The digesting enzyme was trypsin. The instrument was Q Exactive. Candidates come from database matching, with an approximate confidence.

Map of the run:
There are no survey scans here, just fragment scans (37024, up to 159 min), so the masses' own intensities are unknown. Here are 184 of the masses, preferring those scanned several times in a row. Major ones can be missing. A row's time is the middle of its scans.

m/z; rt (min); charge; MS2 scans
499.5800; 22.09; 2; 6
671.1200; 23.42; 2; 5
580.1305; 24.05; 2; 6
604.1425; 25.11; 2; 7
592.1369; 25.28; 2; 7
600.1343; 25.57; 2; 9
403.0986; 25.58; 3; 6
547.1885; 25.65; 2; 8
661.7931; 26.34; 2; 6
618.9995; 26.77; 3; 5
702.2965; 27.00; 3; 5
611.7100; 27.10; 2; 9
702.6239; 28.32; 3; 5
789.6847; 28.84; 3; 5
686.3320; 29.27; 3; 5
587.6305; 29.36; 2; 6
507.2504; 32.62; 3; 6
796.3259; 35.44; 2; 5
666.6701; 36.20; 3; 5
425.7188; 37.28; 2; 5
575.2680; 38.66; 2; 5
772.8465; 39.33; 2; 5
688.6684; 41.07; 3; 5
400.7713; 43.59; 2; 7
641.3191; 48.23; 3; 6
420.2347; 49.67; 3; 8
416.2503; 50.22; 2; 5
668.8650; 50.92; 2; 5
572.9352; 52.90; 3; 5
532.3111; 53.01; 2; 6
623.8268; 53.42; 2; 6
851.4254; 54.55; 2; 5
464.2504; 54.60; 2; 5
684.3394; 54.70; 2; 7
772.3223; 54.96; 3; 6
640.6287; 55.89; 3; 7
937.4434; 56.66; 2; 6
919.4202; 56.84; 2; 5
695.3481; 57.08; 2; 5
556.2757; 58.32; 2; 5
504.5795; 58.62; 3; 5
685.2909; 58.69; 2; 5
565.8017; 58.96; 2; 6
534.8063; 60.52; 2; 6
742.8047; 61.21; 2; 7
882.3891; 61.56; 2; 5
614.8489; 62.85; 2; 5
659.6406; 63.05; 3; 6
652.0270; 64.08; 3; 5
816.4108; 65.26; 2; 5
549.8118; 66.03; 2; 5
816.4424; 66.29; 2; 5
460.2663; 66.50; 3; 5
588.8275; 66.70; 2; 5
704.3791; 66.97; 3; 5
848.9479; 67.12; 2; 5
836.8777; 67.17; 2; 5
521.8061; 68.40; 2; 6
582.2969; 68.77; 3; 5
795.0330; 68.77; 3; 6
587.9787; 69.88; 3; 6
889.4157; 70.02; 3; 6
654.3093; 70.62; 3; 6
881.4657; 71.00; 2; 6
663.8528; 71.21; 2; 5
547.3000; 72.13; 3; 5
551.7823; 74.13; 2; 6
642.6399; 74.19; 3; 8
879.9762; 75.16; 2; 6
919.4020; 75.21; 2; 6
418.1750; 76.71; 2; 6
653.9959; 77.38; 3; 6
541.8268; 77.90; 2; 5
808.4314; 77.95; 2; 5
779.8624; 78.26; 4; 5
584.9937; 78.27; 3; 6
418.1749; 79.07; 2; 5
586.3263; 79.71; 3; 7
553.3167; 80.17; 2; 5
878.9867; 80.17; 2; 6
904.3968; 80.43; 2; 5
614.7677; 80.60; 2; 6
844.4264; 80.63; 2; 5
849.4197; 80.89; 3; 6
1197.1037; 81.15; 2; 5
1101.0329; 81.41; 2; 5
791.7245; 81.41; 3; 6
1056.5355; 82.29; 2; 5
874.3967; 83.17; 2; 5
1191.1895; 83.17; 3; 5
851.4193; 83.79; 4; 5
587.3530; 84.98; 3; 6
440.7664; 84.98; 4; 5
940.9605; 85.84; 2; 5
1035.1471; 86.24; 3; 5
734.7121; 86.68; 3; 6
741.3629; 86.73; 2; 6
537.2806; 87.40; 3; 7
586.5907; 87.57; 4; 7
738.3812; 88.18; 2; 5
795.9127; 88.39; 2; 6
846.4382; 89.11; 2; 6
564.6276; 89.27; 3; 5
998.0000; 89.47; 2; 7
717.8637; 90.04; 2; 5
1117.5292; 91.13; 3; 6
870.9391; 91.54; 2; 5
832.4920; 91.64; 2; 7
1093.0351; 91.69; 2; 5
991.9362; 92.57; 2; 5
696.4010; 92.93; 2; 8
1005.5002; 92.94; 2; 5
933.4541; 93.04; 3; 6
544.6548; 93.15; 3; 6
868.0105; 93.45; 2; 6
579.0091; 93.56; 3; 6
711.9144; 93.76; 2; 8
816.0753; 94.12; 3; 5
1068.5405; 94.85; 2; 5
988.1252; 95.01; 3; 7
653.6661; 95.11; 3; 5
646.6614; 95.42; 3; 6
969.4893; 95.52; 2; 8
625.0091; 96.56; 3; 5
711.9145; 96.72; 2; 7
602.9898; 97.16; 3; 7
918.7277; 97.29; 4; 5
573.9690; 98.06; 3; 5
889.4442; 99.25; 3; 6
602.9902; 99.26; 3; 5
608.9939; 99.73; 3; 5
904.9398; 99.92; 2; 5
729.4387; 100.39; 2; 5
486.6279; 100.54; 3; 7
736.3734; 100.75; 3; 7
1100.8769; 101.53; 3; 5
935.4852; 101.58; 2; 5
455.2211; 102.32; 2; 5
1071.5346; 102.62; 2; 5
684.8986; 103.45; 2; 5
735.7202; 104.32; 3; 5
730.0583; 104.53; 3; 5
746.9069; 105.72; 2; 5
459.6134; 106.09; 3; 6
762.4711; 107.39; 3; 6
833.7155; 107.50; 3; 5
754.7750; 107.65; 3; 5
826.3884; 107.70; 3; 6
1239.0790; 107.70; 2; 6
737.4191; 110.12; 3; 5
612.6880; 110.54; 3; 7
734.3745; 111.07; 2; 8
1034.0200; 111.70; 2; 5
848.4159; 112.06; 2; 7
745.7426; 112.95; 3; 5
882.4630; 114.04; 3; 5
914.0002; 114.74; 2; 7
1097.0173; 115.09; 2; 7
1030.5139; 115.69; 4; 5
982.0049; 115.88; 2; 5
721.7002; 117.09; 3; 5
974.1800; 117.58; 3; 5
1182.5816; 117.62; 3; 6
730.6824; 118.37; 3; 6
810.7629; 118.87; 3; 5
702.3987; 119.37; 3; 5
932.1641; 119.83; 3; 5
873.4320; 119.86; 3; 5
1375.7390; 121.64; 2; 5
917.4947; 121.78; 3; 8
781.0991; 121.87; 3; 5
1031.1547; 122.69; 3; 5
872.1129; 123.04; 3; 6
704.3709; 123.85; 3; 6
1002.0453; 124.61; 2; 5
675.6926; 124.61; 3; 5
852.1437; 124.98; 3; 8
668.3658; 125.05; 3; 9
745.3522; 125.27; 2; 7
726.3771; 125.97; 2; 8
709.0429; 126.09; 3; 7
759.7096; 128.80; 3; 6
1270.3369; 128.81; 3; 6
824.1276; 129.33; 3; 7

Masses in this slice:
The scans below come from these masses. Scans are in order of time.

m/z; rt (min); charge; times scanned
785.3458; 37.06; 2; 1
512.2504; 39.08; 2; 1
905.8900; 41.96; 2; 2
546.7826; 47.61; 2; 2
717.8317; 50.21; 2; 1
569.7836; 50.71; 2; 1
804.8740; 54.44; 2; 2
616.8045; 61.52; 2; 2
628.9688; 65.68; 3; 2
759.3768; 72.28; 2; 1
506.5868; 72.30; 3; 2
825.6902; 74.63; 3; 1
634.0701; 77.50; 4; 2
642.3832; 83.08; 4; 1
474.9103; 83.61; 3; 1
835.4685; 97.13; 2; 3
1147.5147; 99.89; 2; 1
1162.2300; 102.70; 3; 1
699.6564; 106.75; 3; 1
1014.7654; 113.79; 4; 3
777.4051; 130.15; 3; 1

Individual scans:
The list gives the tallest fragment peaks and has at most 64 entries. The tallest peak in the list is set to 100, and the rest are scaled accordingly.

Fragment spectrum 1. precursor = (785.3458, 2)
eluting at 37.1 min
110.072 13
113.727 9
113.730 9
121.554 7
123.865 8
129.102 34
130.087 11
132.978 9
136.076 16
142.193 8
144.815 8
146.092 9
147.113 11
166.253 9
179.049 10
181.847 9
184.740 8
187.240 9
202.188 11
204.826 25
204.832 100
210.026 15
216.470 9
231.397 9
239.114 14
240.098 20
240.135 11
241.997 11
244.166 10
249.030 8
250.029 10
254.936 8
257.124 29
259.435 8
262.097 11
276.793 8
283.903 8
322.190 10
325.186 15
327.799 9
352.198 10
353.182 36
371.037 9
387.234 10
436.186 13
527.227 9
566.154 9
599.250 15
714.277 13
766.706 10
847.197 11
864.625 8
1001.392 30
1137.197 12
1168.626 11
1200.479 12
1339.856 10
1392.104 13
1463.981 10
Fragment matches: y1+ +K (147.113); y3+ +C[+57.0215]E (436.186); y4+ +Y (599.250); y5+ +D (714.277); y8+ +SEA (1001.392); y10+ +AQ (1200.479); b2+ +QQ (257.124); y1-H2O+ (129.102); y1-NH3+ (130.087); b2-H2O+ (239.114); b2-NH3+ (240.098); b3-H2O+ (352.198); b3-NH3+ (353.182); immonium Y (136.076)
Proposed sequence: QQLAQSEADYC[+57.0215]EK
Probability correct: 0.99

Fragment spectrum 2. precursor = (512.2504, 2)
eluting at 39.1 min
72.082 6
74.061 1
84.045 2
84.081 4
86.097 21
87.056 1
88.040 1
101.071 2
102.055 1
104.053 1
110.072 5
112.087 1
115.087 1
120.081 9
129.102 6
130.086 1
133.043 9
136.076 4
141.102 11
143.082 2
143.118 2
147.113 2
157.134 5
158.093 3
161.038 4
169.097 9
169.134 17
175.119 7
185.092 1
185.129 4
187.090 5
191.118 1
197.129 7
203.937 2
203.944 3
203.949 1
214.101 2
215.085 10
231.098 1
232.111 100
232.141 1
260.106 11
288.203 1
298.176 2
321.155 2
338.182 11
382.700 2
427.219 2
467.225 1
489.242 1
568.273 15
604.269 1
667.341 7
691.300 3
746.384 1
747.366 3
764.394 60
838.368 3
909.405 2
Fragment matches: y1+ +R (175.119); y2+ +Y (338.182); y3+ +E (467.225); y4+ +T (568.273); y5+ +V (667.341); y6+ +P (764.394); y6++ (382.700); b2+ +C[+57.0215]V (260.106); y1-NH3+ (158.093); y2-NH3+ (321.155); y6-H2O+ (746.384); y6-NH3+ (747.366); a1+ (133.043); a2+ (232.111); internal VP-CO (169.134); internal VP (197.129); internal TE (231.098); internal PVT (298.176); internal PVTE (427.219); immonium V (72.082); immonium T (74.061); immonium E-H2O (84.045); immonium E (102.055); immonium R-NH3 (112.087); immonium Y (136.076)
Proposed sequence: C[+57.0215]VPVTEYR
Probability correct: 0.99

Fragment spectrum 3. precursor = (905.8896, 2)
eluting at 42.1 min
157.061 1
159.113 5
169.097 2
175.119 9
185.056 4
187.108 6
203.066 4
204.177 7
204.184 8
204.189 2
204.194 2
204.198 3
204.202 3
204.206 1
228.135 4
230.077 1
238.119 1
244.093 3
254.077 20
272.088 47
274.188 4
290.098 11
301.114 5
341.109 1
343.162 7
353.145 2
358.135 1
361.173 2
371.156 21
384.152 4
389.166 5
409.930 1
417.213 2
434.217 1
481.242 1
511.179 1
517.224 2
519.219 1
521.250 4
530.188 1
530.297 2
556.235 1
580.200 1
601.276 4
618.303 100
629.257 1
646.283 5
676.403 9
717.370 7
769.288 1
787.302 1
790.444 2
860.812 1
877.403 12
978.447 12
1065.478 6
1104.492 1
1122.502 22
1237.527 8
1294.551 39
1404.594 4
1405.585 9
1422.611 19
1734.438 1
Fragment matches: y1+ +R (175.119); y2+ +V (274.188); y3+ +C[+57.0215] (434.217); y4+ +S (521.250); y5+ +P (618.303); y6+ +V (717.370); y7+ +C[+57.0215] (877.403); y8+ +T (978.447); y9+ +S (1065.478); y10+ +G (1122.502); y11+ +D (1237.527); y12+ +G (1294.551); y13+ +Q (1422.611); b2+ +DS (203.066); b3+ +S (290.098); b4+ +V (389.166); b5+ +Q (517.224); y5-NH3+ (601.276); y10-H2O+ (1104.492); y13-H2O+ (1404.594); y13-NH3+ (1405.585); b2-H2O+ (185.056); b3-H2O+ (272.088); b4-H2O+ (371.156); b6-H2O+ (556.235); a4+ (361.173); internal SV-CO (159.113); internal SV-H2O (169.097); internal SV (187.108); internal VQ (228.135); internal GDG (230.077); internal QGD (301.114); internal QGDG (358.135)
Proposed sequence: DSSVQGDGSTC[+57.0215]VPSC[+57.0215]VR
Probability correct: 0.99

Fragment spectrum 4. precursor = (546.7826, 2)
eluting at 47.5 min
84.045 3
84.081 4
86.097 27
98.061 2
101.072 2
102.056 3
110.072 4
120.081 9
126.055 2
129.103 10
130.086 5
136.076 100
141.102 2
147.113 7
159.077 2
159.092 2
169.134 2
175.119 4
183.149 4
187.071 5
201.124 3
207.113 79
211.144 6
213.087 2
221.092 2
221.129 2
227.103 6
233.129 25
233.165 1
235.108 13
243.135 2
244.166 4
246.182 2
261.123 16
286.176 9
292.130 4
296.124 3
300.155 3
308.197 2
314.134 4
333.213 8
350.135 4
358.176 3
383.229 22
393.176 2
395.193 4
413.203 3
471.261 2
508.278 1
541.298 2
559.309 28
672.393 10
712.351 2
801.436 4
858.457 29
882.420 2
Fragment matches: y1+ +K (147.113); y2+ +V (246.182); y3+ +S (333.213); y5+ +PE (559.309); y6+ +L (672.393); y7+ +E (801.436); y8+ +G (858.457); b2+ +AY (235.108); b3+ +G (292.130); y1-H2O+ (129.103); y1-NH3+ (130.086); y5-H2O+ (541.298); a2+ (207.113); internal GE-CO (159.077); internal LP-CO (183.149); internal GE (187.071); internal LP (211.144); internal YG (221.092); internal PE (227.103); internal EL (243.135); internal PES-H2O (296.124); internal GEL (300.155); internal PES (314.134); internal YGE (350.135); internal PESV (413.203); immonium E-H2O (84.045); immonium K-NH3 (84.081); immonium L/I (86.097); immonium E (102.056); immonium Y (136.076)
Proposed sequence: AYGELPESVK
Probability correct: 0.99

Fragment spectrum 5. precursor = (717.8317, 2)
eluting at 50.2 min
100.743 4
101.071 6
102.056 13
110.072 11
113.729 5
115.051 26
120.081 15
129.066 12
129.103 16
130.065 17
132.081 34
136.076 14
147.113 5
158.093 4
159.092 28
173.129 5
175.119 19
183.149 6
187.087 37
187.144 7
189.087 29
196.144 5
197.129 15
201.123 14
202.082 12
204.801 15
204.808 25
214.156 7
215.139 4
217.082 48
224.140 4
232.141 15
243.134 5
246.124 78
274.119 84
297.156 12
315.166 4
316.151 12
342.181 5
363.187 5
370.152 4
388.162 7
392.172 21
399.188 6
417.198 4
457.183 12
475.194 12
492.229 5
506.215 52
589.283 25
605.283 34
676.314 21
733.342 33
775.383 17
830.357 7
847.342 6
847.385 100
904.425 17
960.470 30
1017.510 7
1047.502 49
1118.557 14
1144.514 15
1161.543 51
Fragment matches: y1+ +R (175.119); y2+ +G (232.141); y3+ +C[+57.0215] (392.172); y4+ +N (506.215); y5+ +V (605.283); y6+ +Q (733.342); y7+ +N (847.385); y8+ +L (960.470); y9+ +S (1047.502); y10+ +N (1161.543); b2+ +SW (274.119); b3+ +N (388.162); b4+ +S (475.194); y1-NH3+ (158.093); y7-NH3+ (830.357); y10-NH3+ (1144.514); b3-H2O+ (370.152); b4-H2O+ (457.183); a2+ (246.124); internal SL-CO (173.129); internal SL (201.123); internal NS (202.082); internal NSL-H2O (297.156); internal NSL (315.166); immonium Q (101.071); immonium W (159.092)
Proposed sequence: SWNSLNQVNC[+57.0215]GR
Probability correct: 0.99

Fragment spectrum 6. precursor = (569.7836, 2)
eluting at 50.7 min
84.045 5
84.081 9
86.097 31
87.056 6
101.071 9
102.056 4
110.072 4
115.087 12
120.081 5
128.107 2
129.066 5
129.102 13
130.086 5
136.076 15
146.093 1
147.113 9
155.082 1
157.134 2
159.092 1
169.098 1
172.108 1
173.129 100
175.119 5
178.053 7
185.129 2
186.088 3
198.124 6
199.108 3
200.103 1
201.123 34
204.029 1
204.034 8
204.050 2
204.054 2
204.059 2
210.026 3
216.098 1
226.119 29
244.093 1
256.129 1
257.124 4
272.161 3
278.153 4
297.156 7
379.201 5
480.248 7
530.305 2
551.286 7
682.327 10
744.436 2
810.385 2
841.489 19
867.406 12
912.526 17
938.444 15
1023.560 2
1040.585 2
Fragment matches: y1+ +K (147.113); y2+ +M (278.153); y3+ +T (379.201); y4+ +T (480.248); y5+ +A (551.286); y6+ +M (682.327); y7+ +Q (810.385); y8+ +G (867.406); y9+ +A (938.444); b2+ +SL (201.123); b3+ +A (272.161); y1-H2O+ (129.102); y1-NH3+ (130.086); a2+ (173.129); internal AG (129.066); internal LA-CO (157.134); internal LA (185.129); internal GQ (186.088); internal AGQ (257.124); immonium Q-NH3 (84.045); immonium K-NH3 (84.081); immonium L/I (86.097); immonium Q (101.071)
Proposed sequence: SLAGQMATTMK
Probability correct: 0.99

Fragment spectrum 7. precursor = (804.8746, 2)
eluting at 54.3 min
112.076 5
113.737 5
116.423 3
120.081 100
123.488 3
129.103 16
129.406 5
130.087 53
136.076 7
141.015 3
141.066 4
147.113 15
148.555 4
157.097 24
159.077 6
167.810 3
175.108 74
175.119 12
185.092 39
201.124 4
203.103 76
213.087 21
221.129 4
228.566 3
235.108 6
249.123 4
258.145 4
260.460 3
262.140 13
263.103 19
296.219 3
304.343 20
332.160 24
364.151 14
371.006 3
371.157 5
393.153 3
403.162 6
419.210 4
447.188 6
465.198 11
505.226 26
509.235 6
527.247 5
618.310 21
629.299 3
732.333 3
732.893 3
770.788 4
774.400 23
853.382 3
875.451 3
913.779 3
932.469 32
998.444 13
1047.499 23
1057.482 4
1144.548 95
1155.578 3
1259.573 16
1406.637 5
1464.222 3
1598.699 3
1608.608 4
Fragment matches: y1+ +K (147.113); y2+ +D (262.140); y4+ +NE (505.226); y5+ +I (618.310); y7+ +GV (774.400); y8+ +T (875.451); y9+ +G (932.469); y10+ +D (1047.499); y11+ +P (1144.548); y12+ +D (1259.573); y13+ +F (1406.637); b2+ +TT (203.103); b4+ +FD (465.198); y1-H2O+ (129.103); y1-NH3+ (130.087); b2-H2O+ (185.092); b3-H2O+ (332.160); b4-H2O+ (447.188); a2+ (175.108); internal GT-H2O (141.066); internal GV (157.097); internal GT (159.077); internal DP (213.087); internal TF-CO (221.129); internal FD-CO (235.108); internal TF (249.123); internal TGV (258.145); internal FD (263.103); internal TFD (364.151); internal PDGT (371.157); internal PDGTGV (527.247); immonium F (120.081)
Proposed sequence: TTFDPDGTGVINEDK
Probability correct: 0.99

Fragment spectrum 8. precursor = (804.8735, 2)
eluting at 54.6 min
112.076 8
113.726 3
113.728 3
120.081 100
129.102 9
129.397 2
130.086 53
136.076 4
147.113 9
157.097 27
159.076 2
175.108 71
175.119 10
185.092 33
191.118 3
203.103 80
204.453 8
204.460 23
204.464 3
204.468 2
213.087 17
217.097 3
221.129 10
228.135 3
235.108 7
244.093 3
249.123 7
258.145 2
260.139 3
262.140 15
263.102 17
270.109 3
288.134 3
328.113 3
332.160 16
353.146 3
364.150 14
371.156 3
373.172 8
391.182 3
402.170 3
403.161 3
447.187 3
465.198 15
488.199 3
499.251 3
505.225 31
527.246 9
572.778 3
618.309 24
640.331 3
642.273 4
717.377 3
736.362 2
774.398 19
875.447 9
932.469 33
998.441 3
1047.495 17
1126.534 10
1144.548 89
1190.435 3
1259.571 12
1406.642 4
Same precursor as scan 7 and at about the same time. Recurring here: that scan's y5+, y7+, y8+, y9+, y10+, y11+, y12+ and y13+.
Fragment matches: y1+ +K (147.113); y2+ +D (262.140); y3+ +E (391.182); y4+ +N (505.225); y5+ +I (618.309); y6+ +V (717.377); y7+ +G (774.398); y8+ +T (875.447); y9+ +G (932.469); y10+ +D (1047.495); y11+ +P (1144.548); y11++ (572.778); y12+ +D (1259.571); y13+ +F (1406.642); b2+ +TT (203.103); b4+ +FD (465.198); y1-H2O+ (129.102); y1-NH3+ (130.086); y3-H2O+ (373.172); y4-NH3+ (488.199); y11-H2O+ (1126.534); b2-H2O+ (185.092); b3-H2O+ (332.160); b4-H2O+ (447.187); a2+ (175.108); internal GV (157.097); internal GT (159.076); internal DP (213.087); internal TF-CO (221.129); internal IN (228.135); internal FD-CO (235.108); internal NE (244.093); internal TF (249.123); internal TGV (258.145); internal FD (263.102); internal PDG (270.109); internal DPD (328.113); internal TFD (364.150); internal PDGT (371.156); internal PDGTGV (527.246); immonium F (120.081)
Proposed sequence: TTFDPDGTGVINEDK
Probability correct: 0.99

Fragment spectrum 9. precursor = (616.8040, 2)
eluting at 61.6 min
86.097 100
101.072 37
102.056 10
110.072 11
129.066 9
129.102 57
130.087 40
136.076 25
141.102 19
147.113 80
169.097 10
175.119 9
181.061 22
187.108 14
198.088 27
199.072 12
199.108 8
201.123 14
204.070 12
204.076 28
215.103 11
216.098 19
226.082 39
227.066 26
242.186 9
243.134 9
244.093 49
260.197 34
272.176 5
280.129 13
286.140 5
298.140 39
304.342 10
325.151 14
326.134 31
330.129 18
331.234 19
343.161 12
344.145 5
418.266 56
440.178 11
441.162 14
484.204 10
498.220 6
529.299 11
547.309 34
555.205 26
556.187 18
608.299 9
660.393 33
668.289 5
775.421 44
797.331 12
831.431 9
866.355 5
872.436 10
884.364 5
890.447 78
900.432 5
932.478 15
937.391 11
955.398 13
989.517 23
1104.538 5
Fragment matches: y1+ +K (147.113); y2+ +L (260.197); y3+ +A (331.234); y4+ +S (418.266); y5+ +E (547.309); y6+ +L (660.393); y7+ +D (775.421); y8+ +D (890.447); y9+ +V (989.517); y10+ +D (1104.538); b2+ +QD (244.093); b3+ +V (343.161); y1-H2O+ (129.102); y1-NH3+ (130.087); y2-H2O+ (242.186); y5-H2O+ (529.299); y8-H2O+ (872.436); b2-H2O+ (226.082); b2-NH3+ (227.066); b3-H2O+ (325.151); b3-NH3+ (326.134); b4-H2O+ (440.178); b4-NH3+ (441.162); b5-H2O+ (555.205); b5-NH3+ (556.187); b6-H2O+ (668.289); b7-H2O+ (797.331); b8-H2O+ (884.364); b9-H2O+ (955.398); a1+ (101.072); a2+ (216.098); internal DV-CO (187.108); internal DV (215.103); internal LE (243.134); internal DVD (330.129); internal DDL (344.145); immonium L/I (86.097); immonium E (102.056)
Proposed sequence: QDVDDLESALK
Probability correct: 0.99

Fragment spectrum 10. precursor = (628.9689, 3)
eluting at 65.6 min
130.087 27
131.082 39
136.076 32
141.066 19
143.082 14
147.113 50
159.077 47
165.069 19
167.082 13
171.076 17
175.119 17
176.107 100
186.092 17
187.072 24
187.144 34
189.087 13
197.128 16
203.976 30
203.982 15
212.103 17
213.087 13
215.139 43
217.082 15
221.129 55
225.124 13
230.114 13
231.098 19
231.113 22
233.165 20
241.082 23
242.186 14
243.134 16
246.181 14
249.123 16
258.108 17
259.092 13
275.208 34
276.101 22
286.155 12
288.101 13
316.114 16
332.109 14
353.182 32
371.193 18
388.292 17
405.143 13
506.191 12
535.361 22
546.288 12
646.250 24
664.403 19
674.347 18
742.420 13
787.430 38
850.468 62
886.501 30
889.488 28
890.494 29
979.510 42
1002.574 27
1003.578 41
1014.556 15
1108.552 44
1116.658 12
Fragment matches: y1+ +K (147.113); y2+ +K (275.208); y3+ +L (388.292); y4+ +F (535.361); y5+ +E (664.403); y7+ +GE (850.468); y8+ +E (979.510); y9+ +E (1108.552); b2+ +GT (159.077); y1-NH3+ (130.087); b2-H2O+ (141.066); b3-H2O+ (288.101); b6-H2O+ (646.250); a2+ (131.082); internal EEG (316.114); internal M[+15.9949]QE (405.143); internal TM[+15.9949]QE (506.191)
Proposed sequence: GTM[+15.9949]QETIEEGEEFLKK
Probability correct: 0.99

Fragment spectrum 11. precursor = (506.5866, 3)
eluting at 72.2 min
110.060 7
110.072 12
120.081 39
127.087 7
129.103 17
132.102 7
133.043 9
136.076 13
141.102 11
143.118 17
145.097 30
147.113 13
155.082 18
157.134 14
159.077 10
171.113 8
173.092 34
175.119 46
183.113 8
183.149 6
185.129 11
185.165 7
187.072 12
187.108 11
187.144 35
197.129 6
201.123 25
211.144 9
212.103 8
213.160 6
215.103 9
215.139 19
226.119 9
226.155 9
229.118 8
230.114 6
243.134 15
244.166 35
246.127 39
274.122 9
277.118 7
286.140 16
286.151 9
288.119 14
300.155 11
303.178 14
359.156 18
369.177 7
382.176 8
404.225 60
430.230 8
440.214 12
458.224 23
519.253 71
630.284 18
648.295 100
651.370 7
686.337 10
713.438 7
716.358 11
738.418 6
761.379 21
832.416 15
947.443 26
Fragment matches: y1+ +R (175.119); y2+ +Q (303.178); y3+ +T (404.225); y4+ +D (519.253); y5+ +E (648.295); y6+ +L (761.379); y7+ +A (832.416); y8+ +D (947.443); b2+ +AT (173.092); b4+ +AD (359.156); b5+ +V (458.224); b7+ +ID (686.337); y2-NH3+ (286.151); y5-H2O+ (630.284); b2-H2O+ (155.082); b3-H2O+ (226.119); b5-H2O+ (440.214); a2+ (145.097); a5+ (430.230); internal AL-CO (157.134); internal AD-CO (159.077); internal AL (185.129); internal VI-CO (185.165); internal AD (187.072); internal DV-CO (187.108); internal ID-CO (201.123); internal TQ-H2O (212.103); internal VI (213.160); internal DV (215.103); internal LE-CO (215.139); internal ID (229.118); internal TQ (230.114); internal LE (243.134); internal ADV (286.140); internal TAD (288.119); internal IDA (300.155)
Proposed sequence: ATADVIDALEDTQR
Probability correct: 0.99

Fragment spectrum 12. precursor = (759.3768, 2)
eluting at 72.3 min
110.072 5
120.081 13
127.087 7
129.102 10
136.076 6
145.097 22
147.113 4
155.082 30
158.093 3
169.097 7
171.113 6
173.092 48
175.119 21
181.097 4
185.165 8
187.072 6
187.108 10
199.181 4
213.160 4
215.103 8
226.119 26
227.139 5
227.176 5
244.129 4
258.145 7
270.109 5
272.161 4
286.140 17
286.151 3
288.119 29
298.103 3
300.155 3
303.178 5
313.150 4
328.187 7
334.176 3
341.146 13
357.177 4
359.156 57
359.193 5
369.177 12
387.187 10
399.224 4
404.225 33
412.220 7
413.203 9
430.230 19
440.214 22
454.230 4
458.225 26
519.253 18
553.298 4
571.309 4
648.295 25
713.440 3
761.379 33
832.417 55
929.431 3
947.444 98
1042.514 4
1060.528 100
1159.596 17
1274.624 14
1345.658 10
The same neutral mass as scan 11, at another charge and at about the same time. The peaks in common include that scan's y1+, y2+, y3+, y4+, y5+, y6+, y7+ and y8+.
Fragment matches: y1+ +R (175.119); y2+ +Q (303.178); y3+ +T (404.225); y4+ +D (519.253); y5+ +E (648.295); y6+ +L (761.379); y7+ +A (832.417); y8+ +D (947.444); y9+ +I (1060.528); y10+ +V (1159.596); y11+ +D (1274.624); y12+ +A (1345.658); b2+ +AT (173.092); b3+ +A (244.129); b4+ +D (359.156); b5+ +V (458.225); b6+ +I (571.309); y1-NH3+ (158.093); y2-NH3+ (286.151); y8-H2O+ (929.431); y9-H2O+ (1042.514); b2-H2O+ (155.082); b3-H2O+ (226.119); b4-H2O+ (341.146); b5-H2O+ (440.214); b6-H2O+ (553.298); a2+ (145.097); a5+ (430.230); internal VI-CO (185.165); internal AD (187.072); internal DV-CO (187.108); internal VI (213.160); internal DV (215.103); internal TAD-H2O (270.109); internal ADV (286.140); internal TAD (288.119); internal IDA (300.155); internal DVI (328.187); internal TADV (387.187); internal ADVI (399.224)
Proposed sequence: ATADVIDALEDTQR
Probability correct: 0.99

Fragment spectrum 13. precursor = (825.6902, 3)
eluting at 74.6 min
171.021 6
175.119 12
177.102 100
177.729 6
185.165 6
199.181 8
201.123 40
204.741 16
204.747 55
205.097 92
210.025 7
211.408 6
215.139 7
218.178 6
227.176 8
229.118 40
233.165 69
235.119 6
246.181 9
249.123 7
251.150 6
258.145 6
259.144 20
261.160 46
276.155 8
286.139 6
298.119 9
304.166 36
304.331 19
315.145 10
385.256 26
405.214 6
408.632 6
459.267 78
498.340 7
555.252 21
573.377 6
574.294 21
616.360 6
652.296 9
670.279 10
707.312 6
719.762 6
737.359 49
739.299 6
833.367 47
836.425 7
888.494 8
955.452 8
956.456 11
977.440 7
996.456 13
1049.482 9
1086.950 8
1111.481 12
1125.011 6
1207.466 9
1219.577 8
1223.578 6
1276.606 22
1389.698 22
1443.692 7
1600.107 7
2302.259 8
Fragment matches: y1+ +R (175.119); y4+ +LNG (459.267); y5+ +D (574.294); y6+ +Y (737.359); y7+ +V (836.425); y8+ +C[+57.0215] (996.456); y9+ +D (1111.481); y14++ (833.367); b2+ +GF (205.097); b3+ +V (304.166); a2+ (177.102); internal VE-CO (201.123); internal VE (229.118); internal PRDAD (555.252); internal PRDADD (670.279)
Proposed sequence: GFVEFDDPRDADDC[+57.0215]VYDLNGR
Probability correct: 0.99

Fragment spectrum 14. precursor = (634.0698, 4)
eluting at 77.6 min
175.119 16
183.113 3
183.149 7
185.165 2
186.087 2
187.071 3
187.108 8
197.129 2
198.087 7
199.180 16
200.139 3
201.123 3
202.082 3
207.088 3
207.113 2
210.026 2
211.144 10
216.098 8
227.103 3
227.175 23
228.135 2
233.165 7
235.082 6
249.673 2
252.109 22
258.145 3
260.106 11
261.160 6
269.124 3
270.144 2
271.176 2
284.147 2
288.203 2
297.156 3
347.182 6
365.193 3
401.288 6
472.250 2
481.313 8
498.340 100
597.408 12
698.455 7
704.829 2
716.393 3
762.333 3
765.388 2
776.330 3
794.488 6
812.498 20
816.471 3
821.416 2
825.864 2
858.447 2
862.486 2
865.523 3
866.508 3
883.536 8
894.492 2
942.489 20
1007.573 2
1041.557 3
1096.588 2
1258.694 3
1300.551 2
Fragment matches: y1+ +R (175.119); y2+ +I (288.203); y3+ +L (401.288); y4+ +P (498.340); y4++ (249.673); y5+ +V (597.408); y6+ +T (698.455); y7+ +N (812.498); y8+ +A (883.536); b2+ +HN (252.109); b3+ +L (365.193); b6+ +WNR (821.416); b12++ (776.330); b13++ +V (825.864); y2-NH3+ (271.176); y4-NH3+ (481.313); y7-H2O+ (794.488); y8-H2O+ (865.523); y8-NH3+ (866.508); b2-NH3+ (235.082); b3-H2O+ (347.182); internal TV-H2O (183.113); internal PL-CO (183.149); internal AN (186.087); internal VP (197.129); internal NT-H2O (198.087); internal LI-CO (199.180); internal NL-CO (200.139); internal TV (201.123); internal PL (211.144); internal NT (216.098); internal LI (227.175); internal NL (228.135); internal C[+57.0215]V (260.106)
Proposed sequence: HNLWNRPGWDDC[+57.0215]VANTVPLIR
Probability correct: 0.99

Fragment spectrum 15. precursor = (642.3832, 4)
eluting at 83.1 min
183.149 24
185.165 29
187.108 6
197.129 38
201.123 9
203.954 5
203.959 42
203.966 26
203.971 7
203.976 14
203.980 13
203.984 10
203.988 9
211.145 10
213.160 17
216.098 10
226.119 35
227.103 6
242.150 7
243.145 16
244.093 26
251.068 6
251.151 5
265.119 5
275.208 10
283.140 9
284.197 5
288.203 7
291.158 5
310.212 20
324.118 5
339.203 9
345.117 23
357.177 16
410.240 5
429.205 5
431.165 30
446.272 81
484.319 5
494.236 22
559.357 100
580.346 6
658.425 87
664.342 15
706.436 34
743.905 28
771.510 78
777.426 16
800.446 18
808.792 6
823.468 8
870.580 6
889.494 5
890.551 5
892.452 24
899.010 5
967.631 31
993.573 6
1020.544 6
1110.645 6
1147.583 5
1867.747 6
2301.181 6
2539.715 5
Fragment matches: y2+ +KK (275.208); y4+ +GN (446.272); y5+ +L (559.357); y6+ +V (658.425); y7+ +L (771.510); y8+ +V (870.580); y9+ +P (967.631); y9++ (484.319); b2+ +NE (244.093); b3+ +L (357.177); b4+ +H (494.236); b6+ +GL (664.342); b7+ +L (777.426); b8+ +D (892.452); b9+ +K (1020.544); b14++ (743.905); b15++ +I (800.446); b17-H2O++ (889.494); a2+ (216.098); internal IP-CO (183.149); internal VL-CO (185.165); internal PV (197.129); internal IP (211.145); internal VL (213.160); internal PQ (226.119); internal QL (242.150); internal NK (243.145); internal LH (251.151); internal GLL (284.197); internal IPV (310.212); internal PQL (339.203); internal PQLA (410.240); internal PQLAGI (580.346)
Proposed sequence: NELHGLLDKPQLAGIPVLVLGNKK
Probability correct: 0.99

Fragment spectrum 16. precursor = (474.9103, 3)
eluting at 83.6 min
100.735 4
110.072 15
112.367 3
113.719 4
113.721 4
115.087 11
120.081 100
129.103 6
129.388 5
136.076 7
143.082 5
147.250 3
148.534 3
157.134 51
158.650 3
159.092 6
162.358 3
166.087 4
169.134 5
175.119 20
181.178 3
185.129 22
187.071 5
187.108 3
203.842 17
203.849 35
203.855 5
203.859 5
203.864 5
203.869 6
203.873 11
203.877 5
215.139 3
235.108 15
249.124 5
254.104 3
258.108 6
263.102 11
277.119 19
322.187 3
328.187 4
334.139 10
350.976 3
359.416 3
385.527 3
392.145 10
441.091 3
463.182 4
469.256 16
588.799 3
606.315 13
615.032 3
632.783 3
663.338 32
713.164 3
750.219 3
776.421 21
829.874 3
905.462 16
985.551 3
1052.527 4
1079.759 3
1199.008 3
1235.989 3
Fragment matches: y1+ +R (175.119); y2+ +F (322.187); y3+ +F (469.256); y4+ +H (606.315); y5+ +G (663.338); y6+ +I (776.421); y7+ +E (905.462); y8+ +F (1052.527); b2+ +LA (185.129); a2+ (157.134); internal AA-CO (115.087); internal AA (143.082); internal AD (187.071); internal DF-CO (235.108); internal FE-CO (249.124); internal AAD (258.108); internal DF (263.102); internal FE (277.119); internal ADF (334.139); internal DFE (392.145); internal ADFE (463.182); immonium H (110.072); immonium F (120.081)
Proposed sequence: LAADFEIGHFFR
Probability correct: 0.99

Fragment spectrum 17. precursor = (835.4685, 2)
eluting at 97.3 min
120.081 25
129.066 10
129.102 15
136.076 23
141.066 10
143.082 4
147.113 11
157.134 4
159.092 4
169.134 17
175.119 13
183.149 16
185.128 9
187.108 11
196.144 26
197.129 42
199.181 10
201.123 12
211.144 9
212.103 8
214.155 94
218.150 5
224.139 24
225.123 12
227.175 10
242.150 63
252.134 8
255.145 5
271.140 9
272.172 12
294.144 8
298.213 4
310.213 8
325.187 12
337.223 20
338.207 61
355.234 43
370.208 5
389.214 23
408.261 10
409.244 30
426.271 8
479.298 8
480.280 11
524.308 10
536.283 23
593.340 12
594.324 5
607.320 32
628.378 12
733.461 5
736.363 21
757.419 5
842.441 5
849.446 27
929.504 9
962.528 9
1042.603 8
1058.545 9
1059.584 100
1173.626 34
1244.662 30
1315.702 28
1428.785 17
Fragment matches: y1+ +K (147.113); y2+ +A (218.150); y4+ +GN (389.214); y5+ +F (536.283); y6+ +A (607.320); y7+ +E (736.363); y8+ +L (849.446); y9+ +I (962.528); y10+ +P (1059.584); y11+ +N (1173.626); y12+ +A (1244.662); y13+ +A (1315.702); y14+ +L (1428.785); b2+ +QL (242.150); b3+ +L (355.234); b4+ +A (426.271); y1-H2O+ (129.102); y2-NH3+ (201.123); b2-H2O+ (224.139); b2-NH3+ (225.123); b3-H2O+ (337.223); b3-NH3+ (338.207); b4-H2O+ (408.261); b4-NH3+ (409.244); b5-H2O+ (479.298); b5-NH3+ (480.280); b6-H2O+ (593.340); b6-NH3+ (594.324); a2+ (214.155); internal AA (143.082); internal LA-CO (157.134); internal PI-CO (183.149); internal LA (185.128); internal LL-CO (199.181); internal PI (211.144); internal NP (212.103); internal LL (227.175); internal LLA (298.213); internal NPI (325.187); internal LAAN (370.208); internal PILEA (524.308); immonium F (120.081)
Proposed sequence: QLLAANPILEAFGNAK
Probability correct: 0.99

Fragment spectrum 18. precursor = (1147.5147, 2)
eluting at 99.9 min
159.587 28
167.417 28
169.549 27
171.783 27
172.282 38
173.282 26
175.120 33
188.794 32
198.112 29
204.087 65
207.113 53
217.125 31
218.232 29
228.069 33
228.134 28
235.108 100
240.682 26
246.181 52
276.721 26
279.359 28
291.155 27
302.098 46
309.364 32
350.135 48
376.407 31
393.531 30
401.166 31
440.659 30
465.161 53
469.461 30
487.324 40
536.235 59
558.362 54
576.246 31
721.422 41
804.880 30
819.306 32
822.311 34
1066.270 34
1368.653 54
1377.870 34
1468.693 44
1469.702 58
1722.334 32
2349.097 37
Fragment matches: y2+ +VK (246.181); y4+ +QL (487.324); y5+ +A (558.362); y6+ +Y (721.422); y12+ (1468.693); b2+ +YA (235.108); b3+ +D (350.135); b4+ +D (465.161); a2+ (207.113); internal ADD (302.098); internal ADDV (401.166); y12+ M+1 (1469.702)
Proposed sequence: YADDVDFTC[+57.0215]ELDEYAQLVK
Probability correct: 0.90

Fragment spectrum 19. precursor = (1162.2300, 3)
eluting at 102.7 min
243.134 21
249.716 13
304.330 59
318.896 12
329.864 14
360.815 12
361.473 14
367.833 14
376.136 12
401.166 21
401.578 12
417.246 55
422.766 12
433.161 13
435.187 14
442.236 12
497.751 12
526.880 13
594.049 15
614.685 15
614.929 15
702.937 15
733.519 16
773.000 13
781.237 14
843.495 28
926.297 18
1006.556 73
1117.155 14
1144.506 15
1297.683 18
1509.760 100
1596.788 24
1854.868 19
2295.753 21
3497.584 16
Fragment matches: y3+ +LER (417.246); y7+ (843.495); y8+ +Y (1006.556); y10+ +YQ (1297.683); y12+ +PD (1509.760); y13+ +S (1596.788); y15+ +EE (1854.868); b4-H2O+ (401.166); internal LE (243.134)
Proposed sequence: TTSETVNVDGVLENGLEESPDYQYVDIVLER with an M+1 precursor
Probability correct: 0.60
Close rivals: none of these 0.40

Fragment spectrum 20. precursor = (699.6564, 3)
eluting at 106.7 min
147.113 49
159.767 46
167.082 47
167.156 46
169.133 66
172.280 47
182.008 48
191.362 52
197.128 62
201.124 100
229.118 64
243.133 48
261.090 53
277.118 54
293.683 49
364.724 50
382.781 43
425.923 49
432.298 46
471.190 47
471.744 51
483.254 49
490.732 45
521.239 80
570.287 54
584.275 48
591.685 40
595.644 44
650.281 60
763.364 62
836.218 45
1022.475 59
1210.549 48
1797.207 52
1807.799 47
Fragment matches: y1+ +K (147.113); y4+ +NEM (521.239); y5+ +E (650.281); y6+ +L (763.364); y9++ +FEQ (584.275); b2+ +EM (261.090); b4-H2O+ (471.190)
Proposed sequence: EMIDLEAQFEQLENEMK
Probability correct: 0.90

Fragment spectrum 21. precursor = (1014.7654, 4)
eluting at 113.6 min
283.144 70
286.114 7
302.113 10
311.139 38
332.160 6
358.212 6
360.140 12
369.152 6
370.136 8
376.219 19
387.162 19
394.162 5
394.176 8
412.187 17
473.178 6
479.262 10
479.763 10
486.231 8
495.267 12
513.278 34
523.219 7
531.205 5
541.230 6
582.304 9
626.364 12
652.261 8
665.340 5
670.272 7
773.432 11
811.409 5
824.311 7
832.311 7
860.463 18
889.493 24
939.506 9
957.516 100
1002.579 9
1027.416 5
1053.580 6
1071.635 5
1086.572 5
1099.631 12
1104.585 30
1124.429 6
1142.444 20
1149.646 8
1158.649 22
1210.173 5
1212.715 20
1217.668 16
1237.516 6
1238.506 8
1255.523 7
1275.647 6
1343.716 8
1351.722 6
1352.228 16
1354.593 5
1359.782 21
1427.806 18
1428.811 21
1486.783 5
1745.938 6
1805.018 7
Fragment matches: y3+ +TQK (376.219); y4+ +H (513.278); y5+ +I (626.364); y6+ +F (773.432); y7+ +S (860.463); y8+ +P (957.516); y8++ (479.262); y9+ +F (1104.585); y10+ +L (1217.668); y12+ +PI (1427.806); y17++ (1053.580); y19++ +PI (1158.649); y23++ (1351.722); b2+ +FY (311.139); b3+ +T (412.187); b4+ +E (541.230); b5+ +E (670.272); b8+ +GNW (1027.416); b9+ +D (1142.444); b10+ +L (1255.523); b11+ +V (1354.593); y3-H2O+ (358.212); y4-H2O+ (495.267); y8-H2O+ (939.506); y9-H2O+ (1086.572); y19-H2O++ (1149.646); b3-H2O+ (394.176); b4-H2O+ (523.219); b5-H2O+ (652.261); b7-NH3+ (824.311); b9-H2O+ (1124.429); b10-H2O+ (1237.516); b10-NH3+ (1238.506); a2+ (283.144); internal GNN (286.114); internal WD (302.113); internal FPS (332.160); internal TEE (360.140); internal GNNT (387.162); internal YTE (394.162); internal GNWD (473.178); internal PSFIH (582.304); y8++ M+1 (479.763); y23++ M+1 (1352.228); y12+ M+1 (1428.811)
Proposed sequence: FYTEEGNWDLVGNNTPIFFIRDPILFPSFIHTQK
Probability correct: 0.99

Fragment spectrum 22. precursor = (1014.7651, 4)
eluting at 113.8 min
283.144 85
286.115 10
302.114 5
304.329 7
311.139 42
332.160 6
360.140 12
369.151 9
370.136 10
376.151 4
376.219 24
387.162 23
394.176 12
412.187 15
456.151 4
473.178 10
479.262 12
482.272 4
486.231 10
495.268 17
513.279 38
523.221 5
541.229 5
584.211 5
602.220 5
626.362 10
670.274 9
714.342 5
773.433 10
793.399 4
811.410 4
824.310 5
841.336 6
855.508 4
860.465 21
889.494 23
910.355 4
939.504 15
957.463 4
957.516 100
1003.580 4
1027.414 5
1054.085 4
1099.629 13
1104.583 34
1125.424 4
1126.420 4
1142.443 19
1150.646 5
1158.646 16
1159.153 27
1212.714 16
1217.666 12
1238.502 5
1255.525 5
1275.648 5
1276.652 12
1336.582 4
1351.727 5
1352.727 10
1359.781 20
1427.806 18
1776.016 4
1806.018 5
The same precursor as scan 21 and at about the same time. The peaks in common include that scan's y7+, y8+, y8++, y9+, y10+, y12+, y19++ and y23++.
Fragment matches: y3+ +TQK (376.219); y4+ +H (513.279); y5+ +I (626.362); y6+ +F (773.433); y7+ +S (860.465); y8+ +P (957.516); y8++ (479.262); y9+ +F (1104.583); y10+ +L (1217.666); y12+ +PI (1427.806); y19++ (1158.646); y23++ (1351.727); b2+ +FY (311.139); b3+ +T (412.187); b4+ +E (541.229); b5+ +E (670.274); b7+ +GN (841.336); b8+ +W (1027.414); b9+ +D (1142.443); b10+ +L (1255.525); y4-H2O+ (495.268); y8-H2O+ (939.504); b3-H2O+ (394.176); b4-H2O+ (523.221); b7-NH3+ (824.310); b9-NH3+ (1125.424); b10-NH3+ (1238.502); b11-H2O+ (1336.582); a2+ (283.144); internal GNN (286.115); internal WD (302.114); internal FPS (332.160); internal TEE (360.140); internal GNNT (387.162); internal GNWD (473.178); internal IRDP (482.272); b9-NH3+ M+1 (1126.420); y19++ M+1 (1159.153)
Proposed sequence: FYTEEGNWDLVGNNTPIFFIRDPILFPSFIHTQK
Probability correct: 0.99

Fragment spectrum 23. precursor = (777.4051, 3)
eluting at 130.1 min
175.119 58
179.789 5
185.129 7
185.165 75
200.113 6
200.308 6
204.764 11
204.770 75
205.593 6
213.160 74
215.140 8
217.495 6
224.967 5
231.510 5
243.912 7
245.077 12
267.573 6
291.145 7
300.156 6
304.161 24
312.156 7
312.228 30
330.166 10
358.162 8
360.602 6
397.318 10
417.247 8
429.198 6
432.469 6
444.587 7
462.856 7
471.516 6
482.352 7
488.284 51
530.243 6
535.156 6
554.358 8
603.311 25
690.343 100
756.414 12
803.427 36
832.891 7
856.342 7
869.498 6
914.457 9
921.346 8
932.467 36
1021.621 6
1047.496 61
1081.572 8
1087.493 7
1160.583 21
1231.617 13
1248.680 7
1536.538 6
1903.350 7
Fragment matches: y1+ +R (175.119); y2+ +E (304.161); y3+ +L (417.247); y4+ +A (488.284); y5+ +D (603.311); y6+ +S (690.343); y7+ +L (803.427); y8+ +E (932.467); y9+ +D (1047.496); y10+ +L (1160.583); y11+ +A (1231.617); b2+ +IV (213.160); b3+ +V (312.228); b5+ +LE (554.358); b7+ +SD (756.414); b8+ +L (869.498); y8-H2O+ (914.457); b10-H2O+ (1081.572); a2+ (185.165); internal AL (185.129); internal LT (215.140); internal DE (245.077); internal ALD (300.156); internal LES-H2O (312.156); internal LES (330.166); internal LDE (358.162); internal EALD (429.198)
Proposed sequence: IVVLESDLTEALDELSDALER
Probability correct: 0.99

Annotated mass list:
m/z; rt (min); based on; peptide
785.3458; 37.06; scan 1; QQLAQSEADYC[+57.0215]EK
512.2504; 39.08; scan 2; C[+57.0215]VPVTEYR
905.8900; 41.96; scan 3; DSSVQGDGSTC[+57.0215]VPSC[+57.0215]VR
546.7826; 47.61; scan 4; AYGELPESVK
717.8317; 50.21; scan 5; SWNSLNQVNC[+57.0215]GR
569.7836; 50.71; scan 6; SLAGQMATTMK
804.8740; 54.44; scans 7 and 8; TTFDPDGTGVINEDK
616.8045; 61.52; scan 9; QDVDDLESALK
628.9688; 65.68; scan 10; GTM[+15.9949]QETIEEGEEFLKK
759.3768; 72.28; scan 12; ATADVIDALEDTQR
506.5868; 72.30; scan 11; ATADVIDALEDTQR
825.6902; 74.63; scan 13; GFVEFDDPRDADDC[+57.0215]VYDLNGR
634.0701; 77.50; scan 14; HNLWNRPGWDDC[+57.0215]VANTVPLIR
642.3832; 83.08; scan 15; NELHGLLDKPQLAGIPVLVLGNKK
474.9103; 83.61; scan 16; LAADFEIGHFFR
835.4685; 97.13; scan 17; QLLAANPILEAFGNAK
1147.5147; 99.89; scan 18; YADDVDFTC[+57.0215]ELDEYAQLVK
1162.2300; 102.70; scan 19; TTSETVNVDGVLENGLEESPDYQYVDIVLER with an M+1 precursor (uncertain)
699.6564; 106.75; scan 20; EMIDLEAQFEQLENEMK
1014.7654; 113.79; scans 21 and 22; FYTEEGNWDLVGNNTPIFFIRDPILFPSFIHTQK
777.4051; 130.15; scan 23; IVVLESDLTEALDELSDALER